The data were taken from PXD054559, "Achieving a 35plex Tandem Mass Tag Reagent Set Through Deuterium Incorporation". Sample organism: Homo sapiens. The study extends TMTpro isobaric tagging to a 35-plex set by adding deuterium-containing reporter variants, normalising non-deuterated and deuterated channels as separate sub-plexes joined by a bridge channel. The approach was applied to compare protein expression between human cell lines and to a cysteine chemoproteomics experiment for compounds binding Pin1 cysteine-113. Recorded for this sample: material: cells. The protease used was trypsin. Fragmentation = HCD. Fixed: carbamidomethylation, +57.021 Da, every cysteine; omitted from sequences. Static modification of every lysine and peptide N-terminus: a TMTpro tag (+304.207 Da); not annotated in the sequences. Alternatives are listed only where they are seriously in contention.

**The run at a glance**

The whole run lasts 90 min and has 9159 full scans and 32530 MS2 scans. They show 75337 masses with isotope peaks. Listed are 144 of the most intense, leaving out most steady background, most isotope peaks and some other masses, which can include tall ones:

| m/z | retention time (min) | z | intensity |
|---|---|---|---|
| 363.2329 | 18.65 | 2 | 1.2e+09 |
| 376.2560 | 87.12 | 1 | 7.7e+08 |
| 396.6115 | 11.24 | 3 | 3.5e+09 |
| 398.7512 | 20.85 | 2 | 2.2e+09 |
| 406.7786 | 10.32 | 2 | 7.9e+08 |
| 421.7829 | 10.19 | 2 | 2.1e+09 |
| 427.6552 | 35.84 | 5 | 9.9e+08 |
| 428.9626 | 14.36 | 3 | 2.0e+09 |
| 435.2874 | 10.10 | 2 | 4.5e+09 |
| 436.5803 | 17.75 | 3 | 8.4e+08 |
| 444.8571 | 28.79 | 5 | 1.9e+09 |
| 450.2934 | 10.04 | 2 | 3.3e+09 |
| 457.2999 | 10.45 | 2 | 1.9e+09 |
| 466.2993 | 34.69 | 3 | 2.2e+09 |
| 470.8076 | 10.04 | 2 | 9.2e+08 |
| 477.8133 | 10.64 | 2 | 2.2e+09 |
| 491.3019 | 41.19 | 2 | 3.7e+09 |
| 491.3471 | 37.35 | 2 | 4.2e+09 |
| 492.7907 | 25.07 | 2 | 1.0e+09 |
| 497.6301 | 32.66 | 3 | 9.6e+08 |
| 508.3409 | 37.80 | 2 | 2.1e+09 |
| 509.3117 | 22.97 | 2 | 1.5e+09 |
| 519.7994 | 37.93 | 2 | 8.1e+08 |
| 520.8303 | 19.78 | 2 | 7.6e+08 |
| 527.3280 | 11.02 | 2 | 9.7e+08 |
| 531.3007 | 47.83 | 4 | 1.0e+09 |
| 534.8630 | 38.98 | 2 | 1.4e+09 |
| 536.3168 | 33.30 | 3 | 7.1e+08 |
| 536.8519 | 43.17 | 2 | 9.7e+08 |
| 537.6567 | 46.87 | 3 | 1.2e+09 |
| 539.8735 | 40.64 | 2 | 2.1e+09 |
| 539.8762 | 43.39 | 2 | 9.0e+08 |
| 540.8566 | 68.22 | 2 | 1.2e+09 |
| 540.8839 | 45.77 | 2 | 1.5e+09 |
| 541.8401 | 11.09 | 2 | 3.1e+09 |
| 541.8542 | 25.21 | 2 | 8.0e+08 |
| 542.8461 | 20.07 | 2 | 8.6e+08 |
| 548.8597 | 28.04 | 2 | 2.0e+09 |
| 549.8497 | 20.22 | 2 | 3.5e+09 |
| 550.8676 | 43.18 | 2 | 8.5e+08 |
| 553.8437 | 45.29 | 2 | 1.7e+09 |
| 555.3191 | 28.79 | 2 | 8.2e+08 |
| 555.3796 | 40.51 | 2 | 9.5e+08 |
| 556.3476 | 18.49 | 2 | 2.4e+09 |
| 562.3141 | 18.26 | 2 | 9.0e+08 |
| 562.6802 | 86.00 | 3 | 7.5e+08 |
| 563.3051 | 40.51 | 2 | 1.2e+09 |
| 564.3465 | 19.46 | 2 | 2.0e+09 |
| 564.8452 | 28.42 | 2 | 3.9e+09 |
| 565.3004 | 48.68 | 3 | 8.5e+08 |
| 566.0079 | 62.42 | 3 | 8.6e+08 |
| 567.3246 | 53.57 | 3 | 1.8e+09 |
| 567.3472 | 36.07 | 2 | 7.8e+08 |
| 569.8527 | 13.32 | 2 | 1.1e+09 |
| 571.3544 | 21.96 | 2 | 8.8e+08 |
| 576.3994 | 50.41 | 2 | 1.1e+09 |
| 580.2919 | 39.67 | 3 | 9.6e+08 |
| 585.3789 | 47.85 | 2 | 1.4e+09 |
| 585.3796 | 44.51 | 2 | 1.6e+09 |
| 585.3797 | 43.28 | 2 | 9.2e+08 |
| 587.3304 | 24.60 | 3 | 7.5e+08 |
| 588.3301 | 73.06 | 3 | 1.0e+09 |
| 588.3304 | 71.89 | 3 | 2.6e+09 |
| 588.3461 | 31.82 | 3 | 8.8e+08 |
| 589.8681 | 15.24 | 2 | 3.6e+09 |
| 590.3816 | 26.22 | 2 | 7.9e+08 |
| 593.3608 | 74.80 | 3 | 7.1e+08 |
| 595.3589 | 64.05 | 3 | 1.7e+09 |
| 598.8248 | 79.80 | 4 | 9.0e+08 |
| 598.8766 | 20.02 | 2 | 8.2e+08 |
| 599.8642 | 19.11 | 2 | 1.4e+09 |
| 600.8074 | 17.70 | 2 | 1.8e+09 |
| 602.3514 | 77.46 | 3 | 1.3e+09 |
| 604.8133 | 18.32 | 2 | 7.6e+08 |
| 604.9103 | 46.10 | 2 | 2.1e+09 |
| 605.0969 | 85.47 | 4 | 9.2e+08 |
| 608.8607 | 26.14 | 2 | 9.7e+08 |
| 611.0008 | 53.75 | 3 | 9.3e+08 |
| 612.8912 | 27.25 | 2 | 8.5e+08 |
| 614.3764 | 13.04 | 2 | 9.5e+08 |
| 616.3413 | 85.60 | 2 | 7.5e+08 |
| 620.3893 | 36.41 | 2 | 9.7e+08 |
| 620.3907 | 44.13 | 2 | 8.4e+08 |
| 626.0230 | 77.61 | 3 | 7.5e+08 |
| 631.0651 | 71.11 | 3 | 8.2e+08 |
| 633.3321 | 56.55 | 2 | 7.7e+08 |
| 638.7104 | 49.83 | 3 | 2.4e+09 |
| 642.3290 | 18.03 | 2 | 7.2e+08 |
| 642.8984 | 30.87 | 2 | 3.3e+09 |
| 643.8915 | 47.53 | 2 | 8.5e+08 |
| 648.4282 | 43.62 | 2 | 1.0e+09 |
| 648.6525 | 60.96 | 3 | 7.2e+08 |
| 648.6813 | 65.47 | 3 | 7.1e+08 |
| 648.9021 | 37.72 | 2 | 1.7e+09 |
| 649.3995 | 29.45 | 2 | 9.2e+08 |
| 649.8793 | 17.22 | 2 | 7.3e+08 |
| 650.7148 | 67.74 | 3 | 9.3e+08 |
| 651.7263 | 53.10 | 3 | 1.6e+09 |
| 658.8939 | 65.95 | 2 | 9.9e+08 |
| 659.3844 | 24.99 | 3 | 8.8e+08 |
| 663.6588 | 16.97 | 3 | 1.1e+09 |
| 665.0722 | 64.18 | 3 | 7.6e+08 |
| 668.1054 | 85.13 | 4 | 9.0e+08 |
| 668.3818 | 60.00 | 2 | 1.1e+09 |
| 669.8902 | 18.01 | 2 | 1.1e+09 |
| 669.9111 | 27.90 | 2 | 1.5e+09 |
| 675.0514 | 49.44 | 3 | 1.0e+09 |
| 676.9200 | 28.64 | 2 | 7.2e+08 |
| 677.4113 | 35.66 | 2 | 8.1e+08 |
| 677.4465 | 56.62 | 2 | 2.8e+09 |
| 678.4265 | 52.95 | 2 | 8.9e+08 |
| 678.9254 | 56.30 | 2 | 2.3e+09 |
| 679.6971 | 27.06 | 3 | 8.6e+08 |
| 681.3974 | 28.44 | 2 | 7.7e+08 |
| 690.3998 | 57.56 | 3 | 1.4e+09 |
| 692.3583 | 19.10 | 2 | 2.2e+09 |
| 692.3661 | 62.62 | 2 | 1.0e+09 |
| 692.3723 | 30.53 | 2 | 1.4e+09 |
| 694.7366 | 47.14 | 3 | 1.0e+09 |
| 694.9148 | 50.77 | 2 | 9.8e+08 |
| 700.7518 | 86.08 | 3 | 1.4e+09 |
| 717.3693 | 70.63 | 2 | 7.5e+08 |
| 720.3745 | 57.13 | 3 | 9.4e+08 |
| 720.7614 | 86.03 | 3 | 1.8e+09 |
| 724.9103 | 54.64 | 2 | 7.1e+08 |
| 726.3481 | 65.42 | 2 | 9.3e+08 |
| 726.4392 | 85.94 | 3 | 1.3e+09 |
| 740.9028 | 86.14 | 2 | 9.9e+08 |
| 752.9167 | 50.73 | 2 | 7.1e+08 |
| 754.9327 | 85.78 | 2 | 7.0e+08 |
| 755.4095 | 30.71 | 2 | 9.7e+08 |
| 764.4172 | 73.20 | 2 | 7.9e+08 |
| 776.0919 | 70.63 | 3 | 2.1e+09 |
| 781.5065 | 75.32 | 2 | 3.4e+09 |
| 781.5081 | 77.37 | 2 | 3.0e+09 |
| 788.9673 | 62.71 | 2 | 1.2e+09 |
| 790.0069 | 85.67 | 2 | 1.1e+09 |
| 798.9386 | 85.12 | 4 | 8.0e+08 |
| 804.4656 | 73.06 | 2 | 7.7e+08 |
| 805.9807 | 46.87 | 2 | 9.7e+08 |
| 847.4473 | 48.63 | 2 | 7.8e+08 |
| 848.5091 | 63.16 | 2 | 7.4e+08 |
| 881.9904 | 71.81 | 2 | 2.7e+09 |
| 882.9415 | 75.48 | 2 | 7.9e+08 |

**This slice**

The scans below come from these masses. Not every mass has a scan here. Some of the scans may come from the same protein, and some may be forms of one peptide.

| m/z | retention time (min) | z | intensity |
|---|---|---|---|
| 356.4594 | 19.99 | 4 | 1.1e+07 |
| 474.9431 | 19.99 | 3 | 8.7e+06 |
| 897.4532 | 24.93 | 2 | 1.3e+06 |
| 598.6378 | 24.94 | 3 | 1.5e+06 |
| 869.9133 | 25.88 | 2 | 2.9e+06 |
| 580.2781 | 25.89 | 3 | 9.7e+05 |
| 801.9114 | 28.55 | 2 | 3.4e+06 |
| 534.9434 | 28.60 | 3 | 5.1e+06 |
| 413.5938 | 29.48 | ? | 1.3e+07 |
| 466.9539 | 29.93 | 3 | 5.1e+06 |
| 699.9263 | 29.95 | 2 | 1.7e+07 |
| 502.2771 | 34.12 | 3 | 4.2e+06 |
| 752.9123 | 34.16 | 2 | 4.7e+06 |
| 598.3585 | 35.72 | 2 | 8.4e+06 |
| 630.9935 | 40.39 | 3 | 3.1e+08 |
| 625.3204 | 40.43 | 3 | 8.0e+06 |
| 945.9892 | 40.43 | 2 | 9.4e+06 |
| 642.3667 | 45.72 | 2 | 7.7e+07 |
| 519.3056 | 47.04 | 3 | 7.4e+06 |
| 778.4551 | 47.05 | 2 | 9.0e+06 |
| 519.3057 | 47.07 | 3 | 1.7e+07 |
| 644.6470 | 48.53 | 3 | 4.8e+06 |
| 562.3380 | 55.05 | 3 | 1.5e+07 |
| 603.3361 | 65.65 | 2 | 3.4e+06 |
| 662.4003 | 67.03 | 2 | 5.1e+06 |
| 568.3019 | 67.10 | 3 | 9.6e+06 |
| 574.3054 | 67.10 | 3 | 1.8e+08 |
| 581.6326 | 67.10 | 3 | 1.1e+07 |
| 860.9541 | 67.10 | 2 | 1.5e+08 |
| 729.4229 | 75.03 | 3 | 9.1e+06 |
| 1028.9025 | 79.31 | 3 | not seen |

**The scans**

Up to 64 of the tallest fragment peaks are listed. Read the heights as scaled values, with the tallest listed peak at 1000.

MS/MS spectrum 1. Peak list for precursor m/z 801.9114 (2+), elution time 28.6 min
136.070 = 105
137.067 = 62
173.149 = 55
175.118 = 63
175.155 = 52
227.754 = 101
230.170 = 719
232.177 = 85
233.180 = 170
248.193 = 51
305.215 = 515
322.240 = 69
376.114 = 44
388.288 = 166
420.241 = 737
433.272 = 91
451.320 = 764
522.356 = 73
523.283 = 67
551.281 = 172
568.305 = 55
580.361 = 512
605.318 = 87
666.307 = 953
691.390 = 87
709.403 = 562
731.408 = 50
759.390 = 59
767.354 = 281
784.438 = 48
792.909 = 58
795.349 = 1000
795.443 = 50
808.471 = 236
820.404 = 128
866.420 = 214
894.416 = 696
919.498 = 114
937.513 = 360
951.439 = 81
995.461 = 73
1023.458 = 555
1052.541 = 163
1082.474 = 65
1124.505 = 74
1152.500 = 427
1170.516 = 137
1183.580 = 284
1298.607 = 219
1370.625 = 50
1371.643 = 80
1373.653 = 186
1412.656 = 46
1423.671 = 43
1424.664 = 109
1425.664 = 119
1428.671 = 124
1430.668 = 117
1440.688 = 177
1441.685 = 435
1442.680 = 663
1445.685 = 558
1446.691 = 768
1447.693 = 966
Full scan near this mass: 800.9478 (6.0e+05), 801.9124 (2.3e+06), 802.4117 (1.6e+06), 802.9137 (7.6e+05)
Fragment matches:
| m/z | ion |
|---|---|
| 451.320 | y1 |
| 580.361 | y2 |
| 709.403 | y3 |
| 808.471 | y4 |
| 937.513 | y5 |
| 1052.541 | y6 |
| 1183.580 | y7 |
| 420.241 | b1 |
| 551.281 | b2 |
| 666.307 | b3 |
| 795.349 | b4 |
| 894.416 | b5 |
| 1023.458 | b6 |
| 1152.500 | b7 |
| 691.390 | y3-H2O |
| 919.498 | y5-H2O |
| 523.283 | a2 |
| 767.354 | a4 |
| 866.420 | a5 |
| 995.461 | a6 |
| 1124.505 | a7 |
| 792.909 | precursor-H2O(2+) |
| 376.114 | internal MDE |
| 305.215 | intact tag |
ID: DMDEVEEK (99%)

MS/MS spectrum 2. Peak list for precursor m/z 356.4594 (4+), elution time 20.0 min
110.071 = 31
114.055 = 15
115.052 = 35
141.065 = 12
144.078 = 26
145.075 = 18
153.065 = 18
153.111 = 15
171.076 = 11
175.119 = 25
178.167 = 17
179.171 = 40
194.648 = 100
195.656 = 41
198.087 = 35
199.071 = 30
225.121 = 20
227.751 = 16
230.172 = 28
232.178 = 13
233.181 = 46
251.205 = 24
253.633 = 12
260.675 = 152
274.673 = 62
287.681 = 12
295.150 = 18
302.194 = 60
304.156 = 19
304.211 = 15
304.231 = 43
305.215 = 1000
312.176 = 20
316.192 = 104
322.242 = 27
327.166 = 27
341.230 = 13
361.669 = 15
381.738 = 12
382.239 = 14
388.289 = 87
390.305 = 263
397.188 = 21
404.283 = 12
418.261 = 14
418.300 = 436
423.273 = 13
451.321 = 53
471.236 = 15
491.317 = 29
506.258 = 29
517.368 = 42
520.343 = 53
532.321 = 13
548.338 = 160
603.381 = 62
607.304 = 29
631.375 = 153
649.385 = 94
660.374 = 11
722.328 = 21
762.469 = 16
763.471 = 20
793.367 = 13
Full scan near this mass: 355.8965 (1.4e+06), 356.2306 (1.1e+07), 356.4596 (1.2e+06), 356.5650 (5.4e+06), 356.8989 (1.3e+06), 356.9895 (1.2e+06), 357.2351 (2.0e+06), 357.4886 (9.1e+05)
Fragment matches:
| m/z | ion |
|---|---|
| 175.119 | y1 |
| 312.176 | y2 |
| 225.121 | y3(2+) |
| 506.258 | y4 |
| 253.633 | y4(2+) |
| 607.304 | y5 |
| 304.156 | y5(2+) |
| 722.328 | y6 |
| 361.669 | y6(2+) |
| 793.367 | y7 |
| 397.188 | y7(2+) |
| 418.300 | b1 |
| 517.368 | b2 |
| 295.150 | y2-NH3 |
| 390.305 | a1 |
| 110.071 | imm H |
| 305.215 | intact tag |
ID: LVIADTGHHR (99%)

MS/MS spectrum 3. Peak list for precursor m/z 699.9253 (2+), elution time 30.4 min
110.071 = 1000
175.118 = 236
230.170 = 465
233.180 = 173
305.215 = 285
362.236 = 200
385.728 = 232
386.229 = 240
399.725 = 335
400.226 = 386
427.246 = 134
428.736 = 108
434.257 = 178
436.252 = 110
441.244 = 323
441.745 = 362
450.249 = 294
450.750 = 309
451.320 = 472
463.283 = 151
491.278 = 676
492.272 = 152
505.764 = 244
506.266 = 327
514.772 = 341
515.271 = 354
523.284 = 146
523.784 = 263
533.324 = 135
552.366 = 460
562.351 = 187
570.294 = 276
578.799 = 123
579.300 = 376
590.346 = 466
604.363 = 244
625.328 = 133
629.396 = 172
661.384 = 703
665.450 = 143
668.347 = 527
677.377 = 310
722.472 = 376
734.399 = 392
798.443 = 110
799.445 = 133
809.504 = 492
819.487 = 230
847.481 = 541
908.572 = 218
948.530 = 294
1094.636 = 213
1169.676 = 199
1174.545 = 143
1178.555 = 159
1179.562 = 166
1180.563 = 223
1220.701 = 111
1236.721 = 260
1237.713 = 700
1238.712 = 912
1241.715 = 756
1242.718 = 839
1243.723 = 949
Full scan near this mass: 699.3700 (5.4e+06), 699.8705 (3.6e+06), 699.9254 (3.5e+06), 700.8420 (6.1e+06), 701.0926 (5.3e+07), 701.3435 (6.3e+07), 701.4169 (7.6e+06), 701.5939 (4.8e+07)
Fragment matches:
| m/z | ion |
|---|---|
| 451.320 | y1 |
| 552.366 | y2 |
| 665.450 | y3 |
| 722.472 | y4 |
| 809.504 | y5 |
| 908.572 | y6 |
| 362.236 | b1 |
| 491.278 | b2 |
| 590.346 | b3 |
| 677.377 | b4 |
| 734.399 | b5 |
| 847.481 | b6 |
| 948.530 | b7 |
| 463.283 | a2 |
| 562.351 | a3 |
| 819.487 | a6 |
| 305.215 | intact tag |
ID: GEVSGLTK (99%)

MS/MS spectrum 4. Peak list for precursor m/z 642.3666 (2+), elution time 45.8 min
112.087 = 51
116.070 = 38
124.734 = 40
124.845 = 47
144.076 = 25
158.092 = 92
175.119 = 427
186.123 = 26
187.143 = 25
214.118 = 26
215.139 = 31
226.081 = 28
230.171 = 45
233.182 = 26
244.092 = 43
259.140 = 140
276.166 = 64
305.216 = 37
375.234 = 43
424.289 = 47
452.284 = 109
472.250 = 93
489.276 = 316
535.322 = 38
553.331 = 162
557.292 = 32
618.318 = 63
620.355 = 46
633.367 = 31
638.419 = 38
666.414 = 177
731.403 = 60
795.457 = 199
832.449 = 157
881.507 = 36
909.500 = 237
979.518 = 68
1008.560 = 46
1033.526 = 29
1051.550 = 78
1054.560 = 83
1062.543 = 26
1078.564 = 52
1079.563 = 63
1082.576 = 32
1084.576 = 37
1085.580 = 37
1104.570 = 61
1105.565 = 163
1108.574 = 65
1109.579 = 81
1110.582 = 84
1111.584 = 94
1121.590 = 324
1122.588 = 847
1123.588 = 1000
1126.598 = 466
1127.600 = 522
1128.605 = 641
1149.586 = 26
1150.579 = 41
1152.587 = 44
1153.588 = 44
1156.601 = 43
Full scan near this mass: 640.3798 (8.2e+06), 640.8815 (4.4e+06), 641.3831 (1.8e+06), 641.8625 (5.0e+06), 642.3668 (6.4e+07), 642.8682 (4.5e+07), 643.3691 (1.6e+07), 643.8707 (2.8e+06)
Fragment matches:
| m/z | ion |
|---|---|
| 175.119 | y1 |
| 276.166 | y2 |
| 375.234 | y3 |
| 489.276 | y4 |
| 618.318 | y5 |
| 731.403 | y6 |
| 832.449 | y7 |
| 452.284 | b1 |
| 553.331 | b2 |
| 666.414 | b3 |
| 795.457 | b4 |
| 909.500 | b5 |
| 1008.560 | b6 |
| 158.092 | y1-NH3 |
| 259.140 | y2-NH3 |
| 472.250 | y4-NH3 |
| 535.322 | b2-H2O |
| 424.289 | a1 |
| 638.419 | a3 |
| 881.507 | a5 |
| 633.367 | precursor-H2O(2+) |
| 112.087 | imm R-NH3 |
| 305.216 | intact tag |
ID: FTIENVTR (99%)

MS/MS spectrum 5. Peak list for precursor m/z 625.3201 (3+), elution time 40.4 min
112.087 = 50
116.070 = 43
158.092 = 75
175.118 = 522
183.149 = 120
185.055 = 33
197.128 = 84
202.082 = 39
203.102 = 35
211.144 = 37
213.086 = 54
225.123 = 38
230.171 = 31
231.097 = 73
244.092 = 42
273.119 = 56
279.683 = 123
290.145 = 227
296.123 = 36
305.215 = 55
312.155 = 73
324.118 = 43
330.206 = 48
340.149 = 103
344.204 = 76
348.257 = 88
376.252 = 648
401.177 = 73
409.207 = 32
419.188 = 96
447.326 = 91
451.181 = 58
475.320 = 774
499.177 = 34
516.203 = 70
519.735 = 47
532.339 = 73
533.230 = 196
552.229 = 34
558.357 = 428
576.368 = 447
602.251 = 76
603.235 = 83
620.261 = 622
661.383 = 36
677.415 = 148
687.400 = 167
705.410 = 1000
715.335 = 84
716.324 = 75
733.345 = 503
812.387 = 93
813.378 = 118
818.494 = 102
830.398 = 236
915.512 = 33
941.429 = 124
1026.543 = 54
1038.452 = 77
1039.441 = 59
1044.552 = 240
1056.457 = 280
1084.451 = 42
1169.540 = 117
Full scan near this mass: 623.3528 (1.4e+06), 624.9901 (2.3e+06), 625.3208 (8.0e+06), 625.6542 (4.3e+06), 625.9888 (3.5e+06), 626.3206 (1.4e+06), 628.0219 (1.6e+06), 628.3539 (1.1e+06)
Fragment matches:
| m/z | ion |
|---|---|
| 175.118 | y1 |
| 290.145 | y2 |
| 419.188 | y3 |
| 533.230 | y4 |
| 620.261 | y5 |
| 733.345 | y6 |
| 830.398 | y7 |
| 1056.457 | y9 |
| 1169.540 | y10 |
| 376.252 | b1 |
| 475.320 | b2 |
| 576.368 | b3 |
| 705.410 | b4 |
| 818.494 | b5 |
| 915.512 | b6 |
| 1044.552 | b7 |
| 158.092 | y1-NH3 |
| 273.119 | y2-NH3 |
| 401.177 | y3-H2O |
| 516.203 | y4-NH3 |
| 602.251 | y5-H2O |
| 603.235 | y5-NH3 |
| 715.335 | y6-H2O |
| 716.324 | y6-NH3 |
| 812.387 | y7-H2O |
| 813.378 | y7-NH3 |
| 941.429 | y8-H2O |
| 1038.452 | y9-H2O |
| 558.357 | b3-H2O |
| 687.400 | b4-H2O |
| 1026.543 | b7-H2O |
| 348.257 | a1 |
| 447.326 | a2 |
| 677.415 | a4 |
| 183.149 | internal PL-CO |
| 202.082 | internal SN |
| 203.102 | internal TE-CO |
| 211.144 | internal PL |
| 213.086 | internal TE-H2O |
| 231.097 | internal TE |
| 244.092 | internal NE |
| 324.118 | internal N[Ammonia-loss]EP |
| 340.149 | internal ELN[Ammonia-loss] |
| 112.087 | imm R-NH3 |
| 305.215 | intact tag |
ID: AVTELN[Ammonia-loss]EPLSNEDR (75%)

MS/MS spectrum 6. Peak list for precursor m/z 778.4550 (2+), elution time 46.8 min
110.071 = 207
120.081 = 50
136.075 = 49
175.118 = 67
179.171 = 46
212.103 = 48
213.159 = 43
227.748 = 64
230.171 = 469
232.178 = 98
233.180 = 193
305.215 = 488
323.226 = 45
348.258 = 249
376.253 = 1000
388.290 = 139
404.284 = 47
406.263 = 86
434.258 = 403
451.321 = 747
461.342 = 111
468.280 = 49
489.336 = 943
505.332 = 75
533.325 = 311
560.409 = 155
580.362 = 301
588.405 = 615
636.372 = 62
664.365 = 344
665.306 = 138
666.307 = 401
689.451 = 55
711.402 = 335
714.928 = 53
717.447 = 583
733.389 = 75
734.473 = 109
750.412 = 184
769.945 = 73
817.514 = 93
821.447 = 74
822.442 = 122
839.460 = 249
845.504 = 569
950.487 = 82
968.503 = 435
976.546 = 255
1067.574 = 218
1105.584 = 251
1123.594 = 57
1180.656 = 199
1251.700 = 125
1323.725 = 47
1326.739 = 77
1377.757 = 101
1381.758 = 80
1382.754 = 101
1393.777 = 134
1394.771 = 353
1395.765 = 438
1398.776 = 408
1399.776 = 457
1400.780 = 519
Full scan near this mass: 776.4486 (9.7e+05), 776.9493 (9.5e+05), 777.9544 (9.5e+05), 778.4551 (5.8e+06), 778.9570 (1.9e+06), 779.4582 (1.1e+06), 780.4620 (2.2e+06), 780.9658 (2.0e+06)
Fragment matches:
| m/z | ion |
|---|---|
| 451.321 | y1 |
| 580.362 | y2 |
| 711.402 | y3 |
| 839.460 | y4 |
| 968.503 | y5 |
| 1067.574 | y6 |
| 1180.656 | y7 |
| 376.253 | b1 |
| 489.336 | b2 |
| 588.405 | b3 |
| 717.447 | b4 |
| 845.504 | b5 |
| 976.546 | b6 |
| 1105.584 | b7 |
| 821.447 | y4-H2O |
| 822.442 | y4-NH3 |
| 950.487 | y5-H2O |
| 348.258 | a1 |
| 461.342 | a2 |
| 560.409 | a3 |
| 689.451 | a4 |
| 817.514 | a5 |
| 769.945 | precursor-NH3(2+) |
| 213.159 | internal LV |
| 305.215 | intact tag |
ID: ALVEQMEK (99%)

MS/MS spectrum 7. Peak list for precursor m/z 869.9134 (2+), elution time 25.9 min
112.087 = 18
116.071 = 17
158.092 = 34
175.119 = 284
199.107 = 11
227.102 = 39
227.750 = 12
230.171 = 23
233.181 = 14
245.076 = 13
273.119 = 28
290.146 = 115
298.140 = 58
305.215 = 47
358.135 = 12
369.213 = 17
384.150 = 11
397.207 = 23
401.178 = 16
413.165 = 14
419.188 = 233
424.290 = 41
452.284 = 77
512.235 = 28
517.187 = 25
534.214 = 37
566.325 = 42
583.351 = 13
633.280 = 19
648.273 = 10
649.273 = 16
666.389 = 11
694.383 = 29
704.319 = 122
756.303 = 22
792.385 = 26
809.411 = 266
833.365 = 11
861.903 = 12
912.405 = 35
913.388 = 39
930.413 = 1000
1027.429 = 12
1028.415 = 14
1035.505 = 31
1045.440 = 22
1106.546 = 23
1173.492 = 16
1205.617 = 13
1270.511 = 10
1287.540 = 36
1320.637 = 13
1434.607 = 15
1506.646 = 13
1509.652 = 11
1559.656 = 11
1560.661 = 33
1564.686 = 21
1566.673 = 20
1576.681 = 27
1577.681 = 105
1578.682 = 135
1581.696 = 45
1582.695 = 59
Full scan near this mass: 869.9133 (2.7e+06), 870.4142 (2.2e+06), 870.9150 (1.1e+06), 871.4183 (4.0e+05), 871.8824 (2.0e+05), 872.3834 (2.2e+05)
Fragment matches:
| m/z | ion |
|---|---|
| 175.119 | y1 |
| 290.146 | y2 |
| 419.188 | y3 |
| 534.214 | y4 |
| 633.280 | y5 |
| 704.319 | y6 |
| 833.365 | y7 |
| 930.413 | y8 |
| 1045.440 | y9 |
| 1173.492 | y10 |
| 1287.540 | y11 |
| 452.284 | b1 |
| 566.325 | b2 |
| 694.383 | b3 |
| 809.411 | b4 |
| 1035.505 | b6 |
| 1106.546 | b7 |
| 1205.617 | b8 |
| 1320.637 | b9 |
| 158.092 | y1-NH3 |
| 273.119 | y2-NH3 |
| 401.178 | y3-H2O |
| 517.187 | y4-NH3 |
| 912.405 | y8-H2O |
| 913.388 | y8-NH3 |
| 1027.429 | y9-H2O |
| 1028.415 | y9-NH3 |
| 1270.511 | y11-NH3 |
| 792.385 | b4-NH3 |
| 424.290 | a1 |
| 666.389 | a3 |
| 199.107 | internal PE-CO |
| 227.102 | internal PE |
| 245.076 | internal DE |
| 298.140 | internal PEA |
| 358.135 | internal NQD |
| 397.207 | internal PEAV |
| 413.165 | internal DPEA |
| 512.235 | internal PEAVD |
| 112.087 | imm R-NH3 |
| 305.215 | intact tag |
ID: FNQDPEAVDEDR (99%)

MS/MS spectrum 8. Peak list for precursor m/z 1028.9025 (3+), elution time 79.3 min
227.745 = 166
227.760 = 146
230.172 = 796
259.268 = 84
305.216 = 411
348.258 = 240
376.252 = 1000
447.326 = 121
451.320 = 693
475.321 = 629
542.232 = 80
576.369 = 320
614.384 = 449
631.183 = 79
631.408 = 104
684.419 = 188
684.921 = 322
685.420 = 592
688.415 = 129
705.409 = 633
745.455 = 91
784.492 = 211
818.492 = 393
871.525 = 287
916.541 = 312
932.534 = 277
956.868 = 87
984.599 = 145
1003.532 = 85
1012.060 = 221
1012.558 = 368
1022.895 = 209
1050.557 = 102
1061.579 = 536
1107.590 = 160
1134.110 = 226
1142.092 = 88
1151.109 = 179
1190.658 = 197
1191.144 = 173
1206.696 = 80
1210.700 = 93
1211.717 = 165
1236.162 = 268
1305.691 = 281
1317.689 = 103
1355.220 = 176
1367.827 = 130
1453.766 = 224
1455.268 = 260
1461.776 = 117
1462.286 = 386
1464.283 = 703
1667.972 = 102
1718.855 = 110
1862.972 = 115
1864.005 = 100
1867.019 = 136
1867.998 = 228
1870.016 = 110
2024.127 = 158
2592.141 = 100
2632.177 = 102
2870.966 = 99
Fragment matches:
| m/z | ion |
|---|---|
| 451.320 | y1 |
| 614.384 | y2 |
| 685.420 | y3 |
| 784.492 | y4 |
| 871.525 | y5 |
| 984.599 | y6 |
| 1211.717 | y8 |
| 1367.827 | y9 |
| 684.419 | y9(2+) |
| 2024.127 | y15 |
| 1012.558 | y15(2+) |
| 1134.110 | y17(2+) |
| 1190.658 | y18(2+) |
| 1305.691 | y20(2+) |
| 1355.220 | y21(2+) |
| 376.252 | b1 |
| 475.321 | b2 |
| 576.369 | b3 |
| 705.409 | b4 |
| 818.492 | b5 |
| 932.534 | b6 |
| 1061.579 | b7 |
| 1107.590 | b17(2+) |
| 1151.109 | b18(2+) |
| 1236.162 | b20(2+) |
| 1317.689 | b21(2+) |
| 1003.532 | y15-H2O(2+) |
| 1142.092 | b18-H2O(2+) |
| 348.258 | a1 |
| 447.326 | a2 |
| 1022.895 | precursor-H2O(3+) |
| 305.216 | intact tag |
ID: AVTELNEPLSN[Deamidated]EDRNLLSVAYK (80%)

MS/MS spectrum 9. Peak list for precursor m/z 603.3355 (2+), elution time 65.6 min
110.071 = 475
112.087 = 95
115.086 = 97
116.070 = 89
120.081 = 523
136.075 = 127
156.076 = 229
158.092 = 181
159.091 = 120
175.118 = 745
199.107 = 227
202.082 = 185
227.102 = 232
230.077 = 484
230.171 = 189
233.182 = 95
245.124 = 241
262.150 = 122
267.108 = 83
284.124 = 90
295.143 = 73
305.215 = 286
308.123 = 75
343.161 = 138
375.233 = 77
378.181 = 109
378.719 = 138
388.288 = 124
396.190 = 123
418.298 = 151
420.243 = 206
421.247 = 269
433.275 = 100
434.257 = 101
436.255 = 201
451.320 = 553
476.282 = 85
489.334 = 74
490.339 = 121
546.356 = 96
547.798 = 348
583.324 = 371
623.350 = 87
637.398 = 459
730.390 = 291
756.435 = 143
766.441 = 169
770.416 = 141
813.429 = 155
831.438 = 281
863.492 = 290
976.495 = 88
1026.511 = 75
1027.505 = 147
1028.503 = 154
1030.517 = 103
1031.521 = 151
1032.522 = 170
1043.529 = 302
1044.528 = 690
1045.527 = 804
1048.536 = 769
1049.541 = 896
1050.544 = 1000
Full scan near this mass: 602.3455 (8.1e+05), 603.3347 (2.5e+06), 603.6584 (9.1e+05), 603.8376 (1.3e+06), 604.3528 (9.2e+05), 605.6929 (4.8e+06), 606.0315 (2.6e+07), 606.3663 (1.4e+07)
Fragment matches:
| m/z | ion |
|---|---|
| 175.118 | y1 |
| 262.150 | y2 |
| 375.233 | y3 |
| 476.282 | y4 |
| 623.350 | y5 |
| 770.416 | y6 |
| 436.255 | b1 |
| 583.324 | b2 |
| 730.390 | b3 |
| 831.438 | b4 |
| 158.092 | y1-NH3 |
| 245.124 | y2-NH3 |
| 813.429 | b4-H2O |
| 378.181 | internal FFT-H2O |
| 396.190 | internal FFT |
| 112.087 | imm R-NH3 |
| 120.081 | imm F |
| 305.215 | intact tag |
ID: MFFTISR (99%)

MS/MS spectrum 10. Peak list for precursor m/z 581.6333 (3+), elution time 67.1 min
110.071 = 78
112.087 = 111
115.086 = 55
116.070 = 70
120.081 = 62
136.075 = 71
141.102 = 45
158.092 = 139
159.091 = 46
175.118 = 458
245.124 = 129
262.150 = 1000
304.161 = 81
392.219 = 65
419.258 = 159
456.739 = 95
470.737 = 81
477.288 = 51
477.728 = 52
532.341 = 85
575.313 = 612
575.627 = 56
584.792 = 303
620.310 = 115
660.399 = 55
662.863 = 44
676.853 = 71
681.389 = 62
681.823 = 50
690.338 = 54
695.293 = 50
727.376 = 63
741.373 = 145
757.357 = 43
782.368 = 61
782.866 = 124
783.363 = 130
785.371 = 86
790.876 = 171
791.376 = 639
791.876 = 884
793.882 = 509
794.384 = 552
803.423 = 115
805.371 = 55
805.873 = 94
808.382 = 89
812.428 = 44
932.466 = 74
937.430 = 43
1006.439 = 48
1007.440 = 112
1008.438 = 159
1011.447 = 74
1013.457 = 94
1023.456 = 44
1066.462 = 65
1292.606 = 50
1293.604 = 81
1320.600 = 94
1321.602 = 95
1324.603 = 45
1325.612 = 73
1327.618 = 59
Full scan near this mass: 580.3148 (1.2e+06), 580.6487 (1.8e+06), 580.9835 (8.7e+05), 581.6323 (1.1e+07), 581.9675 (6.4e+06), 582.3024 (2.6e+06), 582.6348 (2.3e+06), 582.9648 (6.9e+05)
Fragment matches:
| m/z | ion |
|---|---|
| 175.118 | y1 |
| 262.150 | y2 |
| 575.313 | y5 |
| 690.338 | y6 |
| 803.423 | y7 |
| 477.728 | y8(2+) |
| 419.258 | b1 |
| 532.341 | b2 |
| 660.399 | b3 |
| 158.092 | y1-NH3 |
| 245.124 | y2-NH3 |
| 1066.462 | y9-NH3 |
| 575.627 | precursor-H2O(3+) |
| 112.087 | imm R-NH3 |
ID: NLQEEIDALESR + a sodium ion in place of a proton (+21.982 Da) (site open) (90%)

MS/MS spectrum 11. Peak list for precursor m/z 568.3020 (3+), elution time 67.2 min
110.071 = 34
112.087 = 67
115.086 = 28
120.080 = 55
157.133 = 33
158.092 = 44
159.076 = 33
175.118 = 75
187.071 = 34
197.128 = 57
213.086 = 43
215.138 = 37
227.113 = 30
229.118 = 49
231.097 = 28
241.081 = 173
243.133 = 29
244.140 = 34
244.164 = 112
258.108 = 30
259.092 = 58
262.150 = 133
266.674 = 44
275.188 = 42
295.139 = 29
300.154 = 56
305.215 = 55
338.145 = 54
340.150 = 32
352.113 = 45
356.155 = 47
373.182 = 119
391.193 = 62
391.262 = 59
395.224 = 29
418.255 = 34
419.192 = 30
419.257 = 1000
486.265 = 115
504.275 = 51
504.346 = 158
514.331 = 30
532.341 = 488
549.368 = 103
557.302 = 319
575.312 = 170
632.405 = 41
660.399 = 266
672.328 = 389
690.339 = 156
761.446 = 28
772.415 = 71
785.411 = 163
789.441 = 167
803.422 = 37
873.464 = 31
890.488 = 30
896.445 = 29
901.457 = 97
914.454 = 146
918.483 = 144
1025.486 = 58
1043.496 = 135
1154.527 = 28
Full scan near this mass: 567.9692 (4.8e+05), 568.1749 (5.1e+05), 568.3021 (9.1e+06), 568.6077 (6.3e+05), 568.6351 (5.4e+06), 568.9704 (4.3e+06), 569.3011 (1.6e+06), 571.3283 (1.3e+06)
Fragment matches: none
ID: none found

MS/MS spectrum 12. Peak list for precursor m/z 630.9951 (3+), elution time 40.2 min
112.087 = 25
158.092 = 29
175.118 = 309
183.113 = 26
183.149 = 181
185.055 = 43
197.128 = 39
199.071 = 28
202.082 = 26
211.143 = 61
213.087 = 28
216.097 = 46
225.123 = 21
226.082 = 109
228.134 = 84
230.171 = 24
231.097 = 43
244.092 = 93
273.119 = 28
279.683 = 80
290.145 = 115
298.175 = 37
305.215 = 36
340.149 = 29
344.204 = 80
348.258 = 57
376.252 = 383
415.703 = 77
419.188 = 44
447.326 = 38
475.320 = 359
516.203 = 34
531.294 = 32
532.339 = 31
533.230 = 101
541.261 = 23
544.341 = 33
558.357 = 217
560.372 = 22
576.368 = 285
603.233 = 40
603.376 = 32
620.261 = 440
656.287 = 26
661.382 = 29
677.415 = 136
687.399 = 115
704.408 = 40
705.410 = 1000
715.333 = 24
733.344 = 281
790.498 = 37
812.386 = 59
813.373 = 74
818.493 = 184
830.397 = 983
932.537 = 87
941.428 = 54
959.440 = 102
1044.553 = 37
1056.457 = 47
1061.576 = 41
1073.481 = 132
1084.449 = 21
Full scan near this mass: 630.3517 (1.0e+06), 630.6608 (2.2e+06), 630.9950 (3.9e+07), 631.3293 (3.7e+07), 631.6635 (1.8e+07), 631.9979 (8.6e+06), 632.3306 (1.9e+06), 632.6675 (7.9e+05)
Fragment matches:
| m/z | ion |
|---|---|
| 175.118 | y1 |
| 290.145 | y2 |
| 419.188 | y3 |
| 533.230 | y4 |
| 620.261 | y5 |
| 733.344 | y6 |
| 830.397 | y7 |
| 415.703 | y7(2+) |
| 959.440 | y8 |
| 1073.481 | y9 |
| 376.252 | b1 |
| 475.320 | b2 |
| 576.368 | b3 |
| 705.410 | b4 |
| 818.493 | b5 |
| 932.537 | b6 |
| 1061.576 | b7 |
| 158.092 | y1-NH3 |
| 273.119 | y2-NH3 |
| 516.203 | y4-NH3 |
| 603.233 | y5-NH3 |
| 715.333 | y6-H2O |
| 812.386 | y7-H2O |
| 813.373 | y7-NH3 |
| 941.428 | y8-H2O |
| 1056.457 | y9-NH3 |
| 558.357 | b3-H2O |
| 687.399 | b4-H2O |
| 1044.553 | b7-NH3 |
| 348.258 | a1 |
| 447.326 | a2 |
| 677.415 | a4 |
| 790.498 | a5 |
| 183.149 | internal PL-CO |
| 202.082 | internal SN |
| 211.143 | internal PL |
| 213.087 | internal TE-H2O |
| 216.097 | internal NE-CO |
| 226.082 | internal NE-H2O |
| 228.134 | internal LN |
| 231.097 | internal TE |
| 244.092 | internal NE |
| 298.175 | internal PLS |
| 541.261 | internal PLSNE |
| 656.287 | internal PLSNED |
| 112.087 | imm R-NH3 |
| 305.215 | intact tag |
ID: AVTELNEPLSNEDR (99%)

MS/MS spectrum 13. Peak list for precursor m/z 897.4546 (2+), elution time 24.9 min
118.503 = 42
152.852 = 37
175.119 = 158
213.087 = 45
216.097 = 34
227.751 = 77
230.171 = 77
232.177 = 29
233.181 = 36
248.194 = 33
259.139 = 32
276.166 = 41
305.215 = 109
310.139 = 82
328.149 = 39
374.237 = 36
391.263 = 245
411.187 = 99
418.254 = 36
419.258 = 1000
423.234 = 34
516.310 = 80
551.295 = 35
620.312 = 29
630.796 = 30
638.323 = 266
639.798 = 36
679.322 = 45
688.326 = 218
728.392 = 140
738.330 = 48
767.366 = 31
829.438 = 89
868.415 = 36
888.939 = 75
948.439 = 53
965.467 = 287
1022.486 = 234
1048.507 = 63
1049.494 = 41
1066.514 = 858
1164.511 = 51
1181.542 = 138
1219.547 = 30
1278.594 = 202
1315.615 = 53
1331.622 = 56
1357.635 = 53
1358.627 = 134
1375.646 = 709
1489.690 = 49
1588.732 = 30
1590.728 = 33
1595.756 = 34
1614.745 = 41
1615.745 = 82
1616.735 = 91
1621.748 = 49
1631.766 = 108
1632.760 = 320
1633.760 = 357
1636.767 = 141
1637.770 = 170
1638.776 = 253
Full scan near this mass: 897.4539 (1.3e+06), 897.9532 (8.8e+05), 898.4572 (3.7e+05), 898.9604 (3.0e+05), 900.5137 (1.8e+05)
Fragment matches:
| m/z | ion |
|---|---|
| 175.119 | y1 |
| 276.166 | y2 |
| 423.234 | y3 |
| 551.295 | y4 |
| 638.323 | y5 |
| 767.366 | y6 |
| 868.415 | y7 |
| 965.467 | y8 |
| 1066.514 | y9 |
| 1181.542 | y10 |
| 1278.594 | y11 |
| 639.798 | y11(2+) |
| 1375.646 | y12 |
| 688.326 | y12(2+) |
| 419.258 | b1 |
| 516.310 | b2 |
| 728.392 | b4 |
| 829.438 | b5 |
| 259.139 | y2-NH3 |
| 620.312 | y5-H2O |
| 948.439 | y8-NH3 |
| 1048.507 | y9-H2O |
| 1049.494 | y9-NH3 |
| 1164.511 | y10-NH3 |
| 630.796 | y11-H2O(2+) |
| 1357.635 | y12-H2O |
| 1358.627 | y12-NH3 |
| 679.322 | y12-H2O(2+) |
| 391.263 | a1 |
| 888.939 | precursor-NH3(2+) |
| 213.087 | internal PD |
| 216.097 | internal SQ |
| 310.139 | internal PPD |
| 328.149 | internal PTE |
| 411.187 | internal PPDT |
| 305.215 | intact tag |
ID: NPPDTPTESQFTR (99%)

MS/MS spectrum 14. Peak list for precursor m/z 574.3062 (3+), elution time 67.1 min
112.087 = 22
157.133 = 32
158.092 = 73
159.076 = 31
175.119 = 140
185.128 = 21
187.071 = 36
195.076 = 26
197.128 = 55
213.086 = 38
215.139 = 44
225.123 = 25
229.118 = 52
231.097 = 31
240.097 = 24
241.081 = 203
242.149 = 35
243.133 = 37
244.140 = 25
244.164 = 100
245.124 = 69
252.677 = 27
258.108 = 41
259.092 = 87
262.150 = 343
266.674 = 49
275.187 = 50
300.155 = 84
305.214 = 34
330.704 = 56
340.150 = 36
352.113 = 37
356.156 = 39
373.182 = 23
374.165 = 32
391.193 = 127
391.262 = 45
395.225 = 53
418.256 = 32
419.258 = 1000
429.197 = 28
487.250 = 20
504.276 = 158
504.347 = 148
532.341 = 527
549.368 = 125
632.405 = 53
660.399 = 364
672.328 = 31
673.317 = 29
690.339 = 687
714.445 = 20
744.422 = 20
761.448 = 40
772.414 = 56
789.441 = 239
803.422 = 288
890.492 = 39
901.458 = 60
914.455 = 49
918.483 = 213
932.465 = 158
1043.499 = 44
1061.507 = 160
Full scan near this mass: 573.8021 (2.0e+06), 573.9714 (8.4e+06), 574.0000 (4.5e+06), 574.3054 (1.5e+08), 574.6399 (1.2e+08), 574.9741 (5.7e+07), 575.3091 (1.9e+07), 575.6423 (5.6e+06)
Compared with scan 10, this peptide measures about 21.98 Da lighter. The peaks in common include that scan's b1, b2, b3, y1, y2, y6 and y7.
Fragment matches:
| m/z | ion |
|---|---|
| 175.119 | y1 |
| 262.150 | y2 |
| 391.193 | y3 |
| 504.276 | y4 |
| 690.339 | y6 |
| 803.422 | y7 |
| 932.465 | y8 |
| 1061.507 | y9 |
| 419.258 | b1 |
| 532.341 | b2 |
| 660.399 | b3 |
| 789.441 | b4 |
| 918.483 | b5 |
| 158.092 | y1-NH3 |
| 244.140 | y2-H2O |
| 245.124 | y2-NH3 |
| 373.182 | y3-H2O |
| 374.165 | y3-NH3 |
| 487.250 | y4-NH3 |
| 672.328 | y6-H2O |
| 673.317 | y6-NH3 |
| 914.455 | y8-H2O |
| 1043.499 | y9-H2O |
| 772.414 | b4-NH3 |
| 901.458 | b5-NH3 |
| 391.262 | a1 |
| 504.347 | a2 |
| 632.405 | a3 |
| 761.448 | a4 |
| 890.492 | a5 |
| 157.133 | internal AL-CO |
| 159.076 | internal DA-CO |
| 185.128 | internal AL |
| 187.071 | internal DA |
| 215.139 | internal EI-CO |
| 225.123 | internal EI-H2O |
| 229.118 | internal ID |
| 231.097 | internal EE-CO |
| 240.097 | internal QE-H2O |
| 241.081 | internal EE-H2O |
| 242.149 | internal LQ |
| 243.133 | internal EI |
| 258.108 | internal QE |
| 259.092 | internal EE |
| 300.155 | internal IDA |
| 429.197 | internal EIDA |
| 112.087 | imm R-NH3 |
| 305.214 | intact tag |
ID: NLQEEIDALESR (99%)

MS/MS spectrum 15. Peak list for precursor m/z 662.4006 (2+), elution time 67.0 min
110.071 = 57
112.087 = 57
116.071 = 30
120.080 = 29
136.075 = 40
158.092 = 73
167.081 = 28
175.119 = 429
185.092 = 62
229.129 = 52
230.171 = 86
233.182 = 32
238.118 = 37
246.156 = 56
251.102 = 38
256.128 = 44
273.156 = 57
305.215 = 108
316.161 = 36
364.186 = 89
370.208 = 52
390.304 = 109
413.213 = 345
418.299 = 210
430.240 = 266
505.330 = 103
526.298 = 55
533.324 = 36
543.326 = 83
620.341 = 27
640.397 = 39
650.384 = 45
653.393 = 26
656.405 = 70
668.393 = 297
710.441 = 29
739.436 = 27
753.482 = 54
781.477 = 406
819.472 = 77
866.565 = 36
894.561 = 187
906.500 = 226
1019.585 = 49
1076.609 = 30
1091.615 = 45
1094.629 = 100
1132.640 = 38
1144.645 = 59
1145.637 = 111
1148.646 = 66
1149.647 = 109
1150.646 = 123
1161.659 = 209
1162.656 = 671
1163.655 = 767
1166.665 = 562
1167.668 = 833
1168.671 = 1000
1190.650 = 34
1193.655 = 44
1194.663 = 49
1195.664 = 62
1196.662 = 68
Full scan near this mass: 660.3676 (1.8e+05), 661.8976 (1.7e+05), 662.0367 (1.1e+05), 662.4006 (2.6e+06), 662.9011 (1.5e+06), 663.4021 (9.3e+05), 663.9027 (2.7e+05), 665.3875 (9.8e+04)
Fragment matches:
| m/z | ion |
|---|---|
| 175.119 | y1 |
| 246.156 | y2 |
| 430.240 | y4 |
| 543.326 | y5 |
| 656.405 | y6 |
| 819.472 | y7 |
| 906.500 | y8 |
| 418.299 | b1 |
| 505.330 | b2 |
| 668.393 | b3 |
| 781.477 | b4 |
| 894.561 | b5 |
| 158.092 | y1-NH3 |
| 229.129 | y2-NH3 |
| 316.161 | y3-NH3 |
| 413.213 | y4-NH3 |
| 526.298 | y5-NH3 |
| 650.384 | b3-H2O |
| 390.304 | a1 |
| 640.397 | a3 |
| 753.482 | a4 |
| 866.565 | a5 |
| 653.393 | precursor-H2O(2+) |
| 238.118 | internal PSA-H2O |
| 256.128 | internal PSA |
| 364.186 | internal SYL |
| 112.087 | imm R-NH3 |
| 136.075 | imm Y |
| 305.215 | intact tag |
ID: LSYLLPSAR (99%)

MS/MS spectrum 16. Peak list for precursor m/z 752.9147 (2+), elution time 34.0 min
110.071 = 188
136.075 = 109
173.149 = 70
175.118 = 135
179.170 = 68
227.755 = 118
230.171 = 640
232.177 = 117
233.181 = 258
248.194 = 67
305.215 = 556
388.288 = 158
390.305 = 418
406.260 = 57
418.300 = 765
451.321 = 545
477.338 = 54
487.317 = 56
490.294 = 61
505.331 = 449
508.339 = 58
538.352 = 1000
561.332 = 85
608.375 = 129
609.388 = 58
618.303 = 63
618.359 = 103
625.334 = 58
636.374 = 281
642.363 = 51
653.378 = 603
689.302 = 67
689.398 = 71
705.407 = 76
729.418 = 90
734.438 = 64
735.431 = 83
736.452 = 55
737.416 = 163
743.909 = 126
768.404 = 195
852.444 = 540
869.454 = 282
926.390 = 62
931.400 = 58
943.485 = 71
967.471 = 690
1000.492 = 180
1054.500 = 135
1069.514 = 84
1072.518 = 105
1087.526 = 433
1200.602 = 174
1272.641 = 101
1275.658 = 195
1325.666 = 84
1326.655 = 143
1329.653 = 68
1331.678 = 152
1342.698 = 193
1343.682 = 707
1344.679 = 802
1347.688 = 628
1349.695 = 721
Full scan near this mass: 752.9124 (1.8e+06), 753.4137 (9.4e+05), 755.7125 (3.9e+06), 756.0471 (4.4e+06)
Fragment matches:
| m/z | ion |
|---|---|
| 451.321 | y1 |
| 538.352 | y2 |
| 653.378 | y3 |
| 768.404 | y4 |
| 869.454 | y5 |
| 1000.492 | y6 |
| 1087.526 | y7 |
| 418.300 | b1 |
| 505.331 | b2 |
| 636.374 | b3 |
| 737.416 | b4 |
| 852.444 | b5 |
| 967.471 | b6 |
| 1054.500 | b7 |
| 1069.514 | y7-H2O |
| 487.317 | b2-H2O |
| 618.359 | b3-H2O |
| 390.305 | a1 |
| 477.338 | a2 |
| 608.375 | a3 |
| 743.909 | precursor-H2O(2+) |
| 305.215 | intact tag |
ID: LSMTDDSK (99%)

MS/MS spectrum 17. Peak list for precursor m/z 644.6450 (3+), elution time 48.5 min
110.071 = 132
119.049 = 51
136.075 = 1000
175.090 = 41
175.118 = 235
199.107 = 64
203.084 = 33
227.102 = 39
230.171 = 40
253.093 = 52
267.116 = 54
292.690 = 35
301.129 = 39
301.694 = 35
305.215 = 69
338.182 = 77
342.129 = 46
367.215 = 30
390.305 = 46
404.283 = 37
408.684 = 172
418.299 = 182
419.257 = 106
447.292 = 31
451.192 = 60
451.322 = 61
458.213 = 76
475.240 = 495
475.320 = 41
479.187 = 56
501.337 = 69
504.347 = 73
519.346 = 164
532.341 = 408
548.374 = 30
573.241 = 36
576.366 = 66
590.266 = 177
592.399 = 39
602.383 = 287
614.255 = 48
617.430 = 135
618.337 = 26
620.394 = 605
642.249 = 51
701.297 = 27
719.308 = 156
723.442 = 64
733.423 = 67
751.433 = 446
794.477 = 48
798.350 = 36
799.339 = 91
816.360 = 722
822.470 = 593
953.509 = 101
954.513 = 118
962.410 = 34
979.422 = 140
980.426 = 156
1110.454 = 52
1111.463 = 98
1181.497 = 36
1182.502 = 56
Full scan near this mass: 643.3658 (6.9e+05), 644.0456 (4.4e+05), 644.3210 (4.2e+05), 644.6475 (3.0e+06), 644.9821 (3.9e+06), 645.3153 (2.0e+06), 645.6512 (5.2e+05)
Fragment matches:
| m/z | ion |
|---|---|
| 175.118 | y1 |
| 338.182 | y2 |
| 475.240 | y3 |
| 590.266 | y4 |
| 719.308 | y5 |
| 816.360 | y6 |
| 408.684 | y6(2+) |
| 979.422 | y7 |
| 1110.454 | y8 |
| 1181.497 | y9 |
| 418.299 | b1 |
| 519.346 | b2 |
| 620.394 | b3 |
| 751.433 | b4 |
| 822.470 | b5 |
| 953.509 | b6 |
| 458.213 | y3-NH3 |
| 573.241 | y4-NH3 |
| 701.297 | y5-H2O |
| 798.350 | y6-H2O |
| 799.339 | y6-NH3 |
| 501.337 | b2-H2O |
| 602.383 | b3-H2O |
| 733.423 | b4-H2O |
| 390.305 | a1 |
| 592.399 | a3 |
| 723.442 | a4 |
| 794.477 | a5 |
| 175.090 | internal MA-CO |
| 199.107 | internal PE-CO |
| 203.084 | internal MA |
| 227.102 | internal PE |
| 253.093 | internal DH |
| 301.129 | internal HY |
| 342.129 | internal PED |
| 479.187 | internal PEDH |
| 642.249 | internal PEDHY |
| 110.071 | imm H |
| 136.075 | imm Y |
| 305.215 | intact tag |
| 954.513 | b6 iso1 |
| 980.426 | y7 iso1 |
ID: LTTMAMYPEDHYR (99%)

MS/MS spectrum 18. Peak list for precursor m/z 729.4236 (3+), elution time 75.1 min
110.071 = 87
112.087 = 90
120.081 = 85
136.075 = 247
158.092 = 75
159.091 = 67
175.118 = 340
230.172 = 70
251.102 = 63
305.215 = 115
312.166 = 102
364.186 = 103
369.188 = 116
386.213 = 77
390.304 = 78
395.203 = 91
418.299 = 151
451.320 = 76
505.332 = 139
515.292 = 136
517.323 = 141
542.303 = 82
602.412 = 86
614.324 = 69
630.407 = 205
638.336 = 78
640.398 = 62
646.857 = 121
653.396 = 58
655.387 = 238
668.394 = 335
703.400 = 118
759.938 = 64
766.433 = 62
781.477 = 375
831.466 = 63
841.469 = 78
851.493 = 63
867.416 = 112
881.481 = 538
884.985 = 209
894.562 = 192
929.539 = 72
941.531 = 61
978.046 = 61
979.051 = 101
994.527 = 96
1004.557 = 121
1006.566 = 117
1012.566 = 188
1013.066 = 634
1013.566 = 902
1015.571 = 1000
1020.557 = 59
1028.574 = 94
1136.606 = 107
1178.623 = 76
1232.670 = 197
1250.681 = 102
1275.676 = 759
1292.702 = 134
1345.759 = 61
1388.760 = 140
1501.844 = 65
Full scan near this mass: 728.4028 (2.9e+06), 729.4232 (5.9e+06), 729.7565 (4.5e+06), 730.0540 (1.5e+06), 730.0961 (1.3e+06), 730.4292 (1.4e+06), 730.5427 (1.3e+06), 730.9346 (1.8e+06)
Relative to scan 15, this peptide measures about 862.46 Da heavier. Recurring here: that scan's b1, b2, b3, b4, b5 and y1. Shifted by that mass: that scan's y4 to 1292.702 (y13 here).
Fragment matches:
| m/z | ion |
|---|---|
| 175.118 | y1 |
| 386.213 | y4 |
| 542.303 | y6 |
| 655.387 | y7 |
| 881.481 | y9 |
| 1292.702 | y13 |
| 646.857 | y13(2+) |
| 703.400 | y14(2+) |
| 759.938 | y15(2+) |
| 841.469 | y16(2+) |
| 884.985 | y17(2+) |
| 418.299 | b1 |
| 505.332 | b2 |
| 668.394 | b3 |
| 781.477 | b4 |
| 894.562 | b5 |
| 653.396 | b9(2+) |
| 766.433 | b11(2+) |
| 851.493 | b13(2+) |
| 929.539 | b15(2+) |
| 1006.566 | b17(2+) |
| 158.092 | y1-NH3 |
| 312.166 | y3-NH3 |
| 369.188 | y4-NH3 |
| 1020.557 | y10-NH3 |
| 1178.623 | y12-NH3 |
| 1275.676 | y13-NH3 |
| 638.336 | y13-NH3(2+) |
| 1388.760 | y14-NH3 |
| 1501.844 | y15-NH3 |
| 390.304 | a1 |
| 640.398 | a3 |
| 251.102 | internal SY |
| 364.186 | internal SYL |
| 112.087 | imm R-NH3 |
| 136.075 | imm Y |
| 305.215 | intact tag |
ID: LSYLLPSARPELGVGPGR (99%)

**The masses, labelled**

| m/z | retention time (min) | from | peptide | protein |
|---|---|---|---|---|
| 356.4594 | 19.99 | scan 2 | LVIADTGHHR | NHLRC2 |
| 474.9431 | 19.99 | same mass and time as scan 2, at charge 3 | LVIADTGHHR | NHLRC2 |
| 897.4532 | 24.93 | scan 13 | NPPDTPTESQFTR | ATE1 |
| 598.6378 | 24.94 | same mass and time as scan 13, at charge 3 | NPPDTPTESQFTR | ATE1 |
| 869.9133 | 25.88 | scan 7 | FNQDPEAVDEDR | ATE1 |
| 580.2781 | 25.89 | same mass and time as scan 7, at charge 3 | FNQDPEAVDEDR | ATE1 |
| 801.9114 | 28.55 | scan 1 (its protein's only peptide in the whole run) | DMDEVEEK | MOCS2 (rests on one peptide) |
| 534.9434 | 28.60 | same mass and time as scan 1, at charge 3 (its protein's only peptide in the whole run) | DMDEVEEK | MOCS2 (rests on one peptide) |
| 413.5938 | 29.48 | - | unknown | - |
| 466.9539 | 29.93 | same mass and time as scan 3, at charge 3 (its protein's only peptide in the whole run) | GEVSGLTK | CDKAL1 (rests on one peptide) |
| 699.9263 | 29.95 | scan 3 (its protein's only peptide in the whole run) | GEVSGLTK | CDKAL1 (rests on one peptide) |
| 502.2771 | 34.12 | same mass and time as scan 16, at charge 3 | LSMTDDSK | BIRC6 |
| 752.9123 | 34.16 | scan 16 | LSMTDDSK | BIRC6 |
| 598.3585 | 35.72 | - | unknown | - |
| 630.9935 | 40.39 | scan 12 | AVTELNEPLSNEDR | YWHAH |
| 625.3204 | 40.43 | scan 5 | AVTELN[Ammonia-loss]EPLSNEDR (uncertain) | YWHAH, if the peptide is right |
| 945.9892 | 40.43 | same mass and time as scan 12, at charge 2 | AVTELNEPLSNEDR | YWHAH |
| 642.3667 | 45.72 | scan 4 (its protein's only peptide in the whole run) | FTIENVTR | PNO1 (rests on one peptide) |
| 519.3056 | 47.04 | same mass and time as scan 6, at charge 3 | ALVEQMEK | BIRC6 |
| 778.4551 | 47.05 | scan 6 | ALVEQMEK | BIRC6 |
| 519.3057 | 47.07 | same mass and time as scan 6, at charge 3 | ALVEQMEK | BIRC6 |
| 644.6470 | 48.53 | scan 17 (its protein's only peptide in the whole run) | LTTMAMYPEDHYR | RHOT1 (or a close relative) (rests on one peptide) |
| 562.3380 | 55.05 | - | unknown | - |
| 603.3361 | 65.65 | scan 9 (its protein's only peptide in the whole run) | MFFTISR | CCDC126 (rests on one peptide) |
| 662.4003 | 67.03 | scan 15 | LSYLLPSAR | BIRC6 |
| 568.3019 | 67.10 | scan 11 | unknown | - |
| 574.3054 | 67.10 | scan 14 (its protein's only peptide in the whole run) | NLQEEIDALESR | PFDN4 (rests on one peptide) |
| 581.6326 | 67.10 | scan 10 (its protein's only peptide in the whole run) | NLQEEIDALESR with a sodium ion in place of a proton (+21.982 Da); the site is not settled | PFDN4 (rests on one peptide) |
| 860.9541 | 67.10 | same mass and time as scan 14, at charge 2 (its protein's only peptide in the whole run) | NLQEEIDALESR | PFDN4 (rests on one peptide) |
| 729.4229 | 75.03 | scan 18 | LSYLLPSARPELGVGPGR | BIRC6 |
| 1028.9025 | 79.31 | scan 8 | AVTELNEPLSN[Deamidated]EDRNLLSVAYK (uncertain) | YWHAH, if the peptide is right |

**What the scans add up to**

- Scans 6, 15, 16 and 18: 4 peptides of Dual E2 ubiquitin-conjugating enzyme/E3 ubiquitin-protein ligase BIRC6 (BIRC6, Q9NR09). These scans cover residues 259-276, 2251-2258 and 3577-3584 of its 4857 residues.
- Scans 7 and 13: 2 peptides of Arginyl-tRNA--protein transferase 1 (ATE1, O95260). These scans cover residues 305-317 and 453-464 of its 518 residues.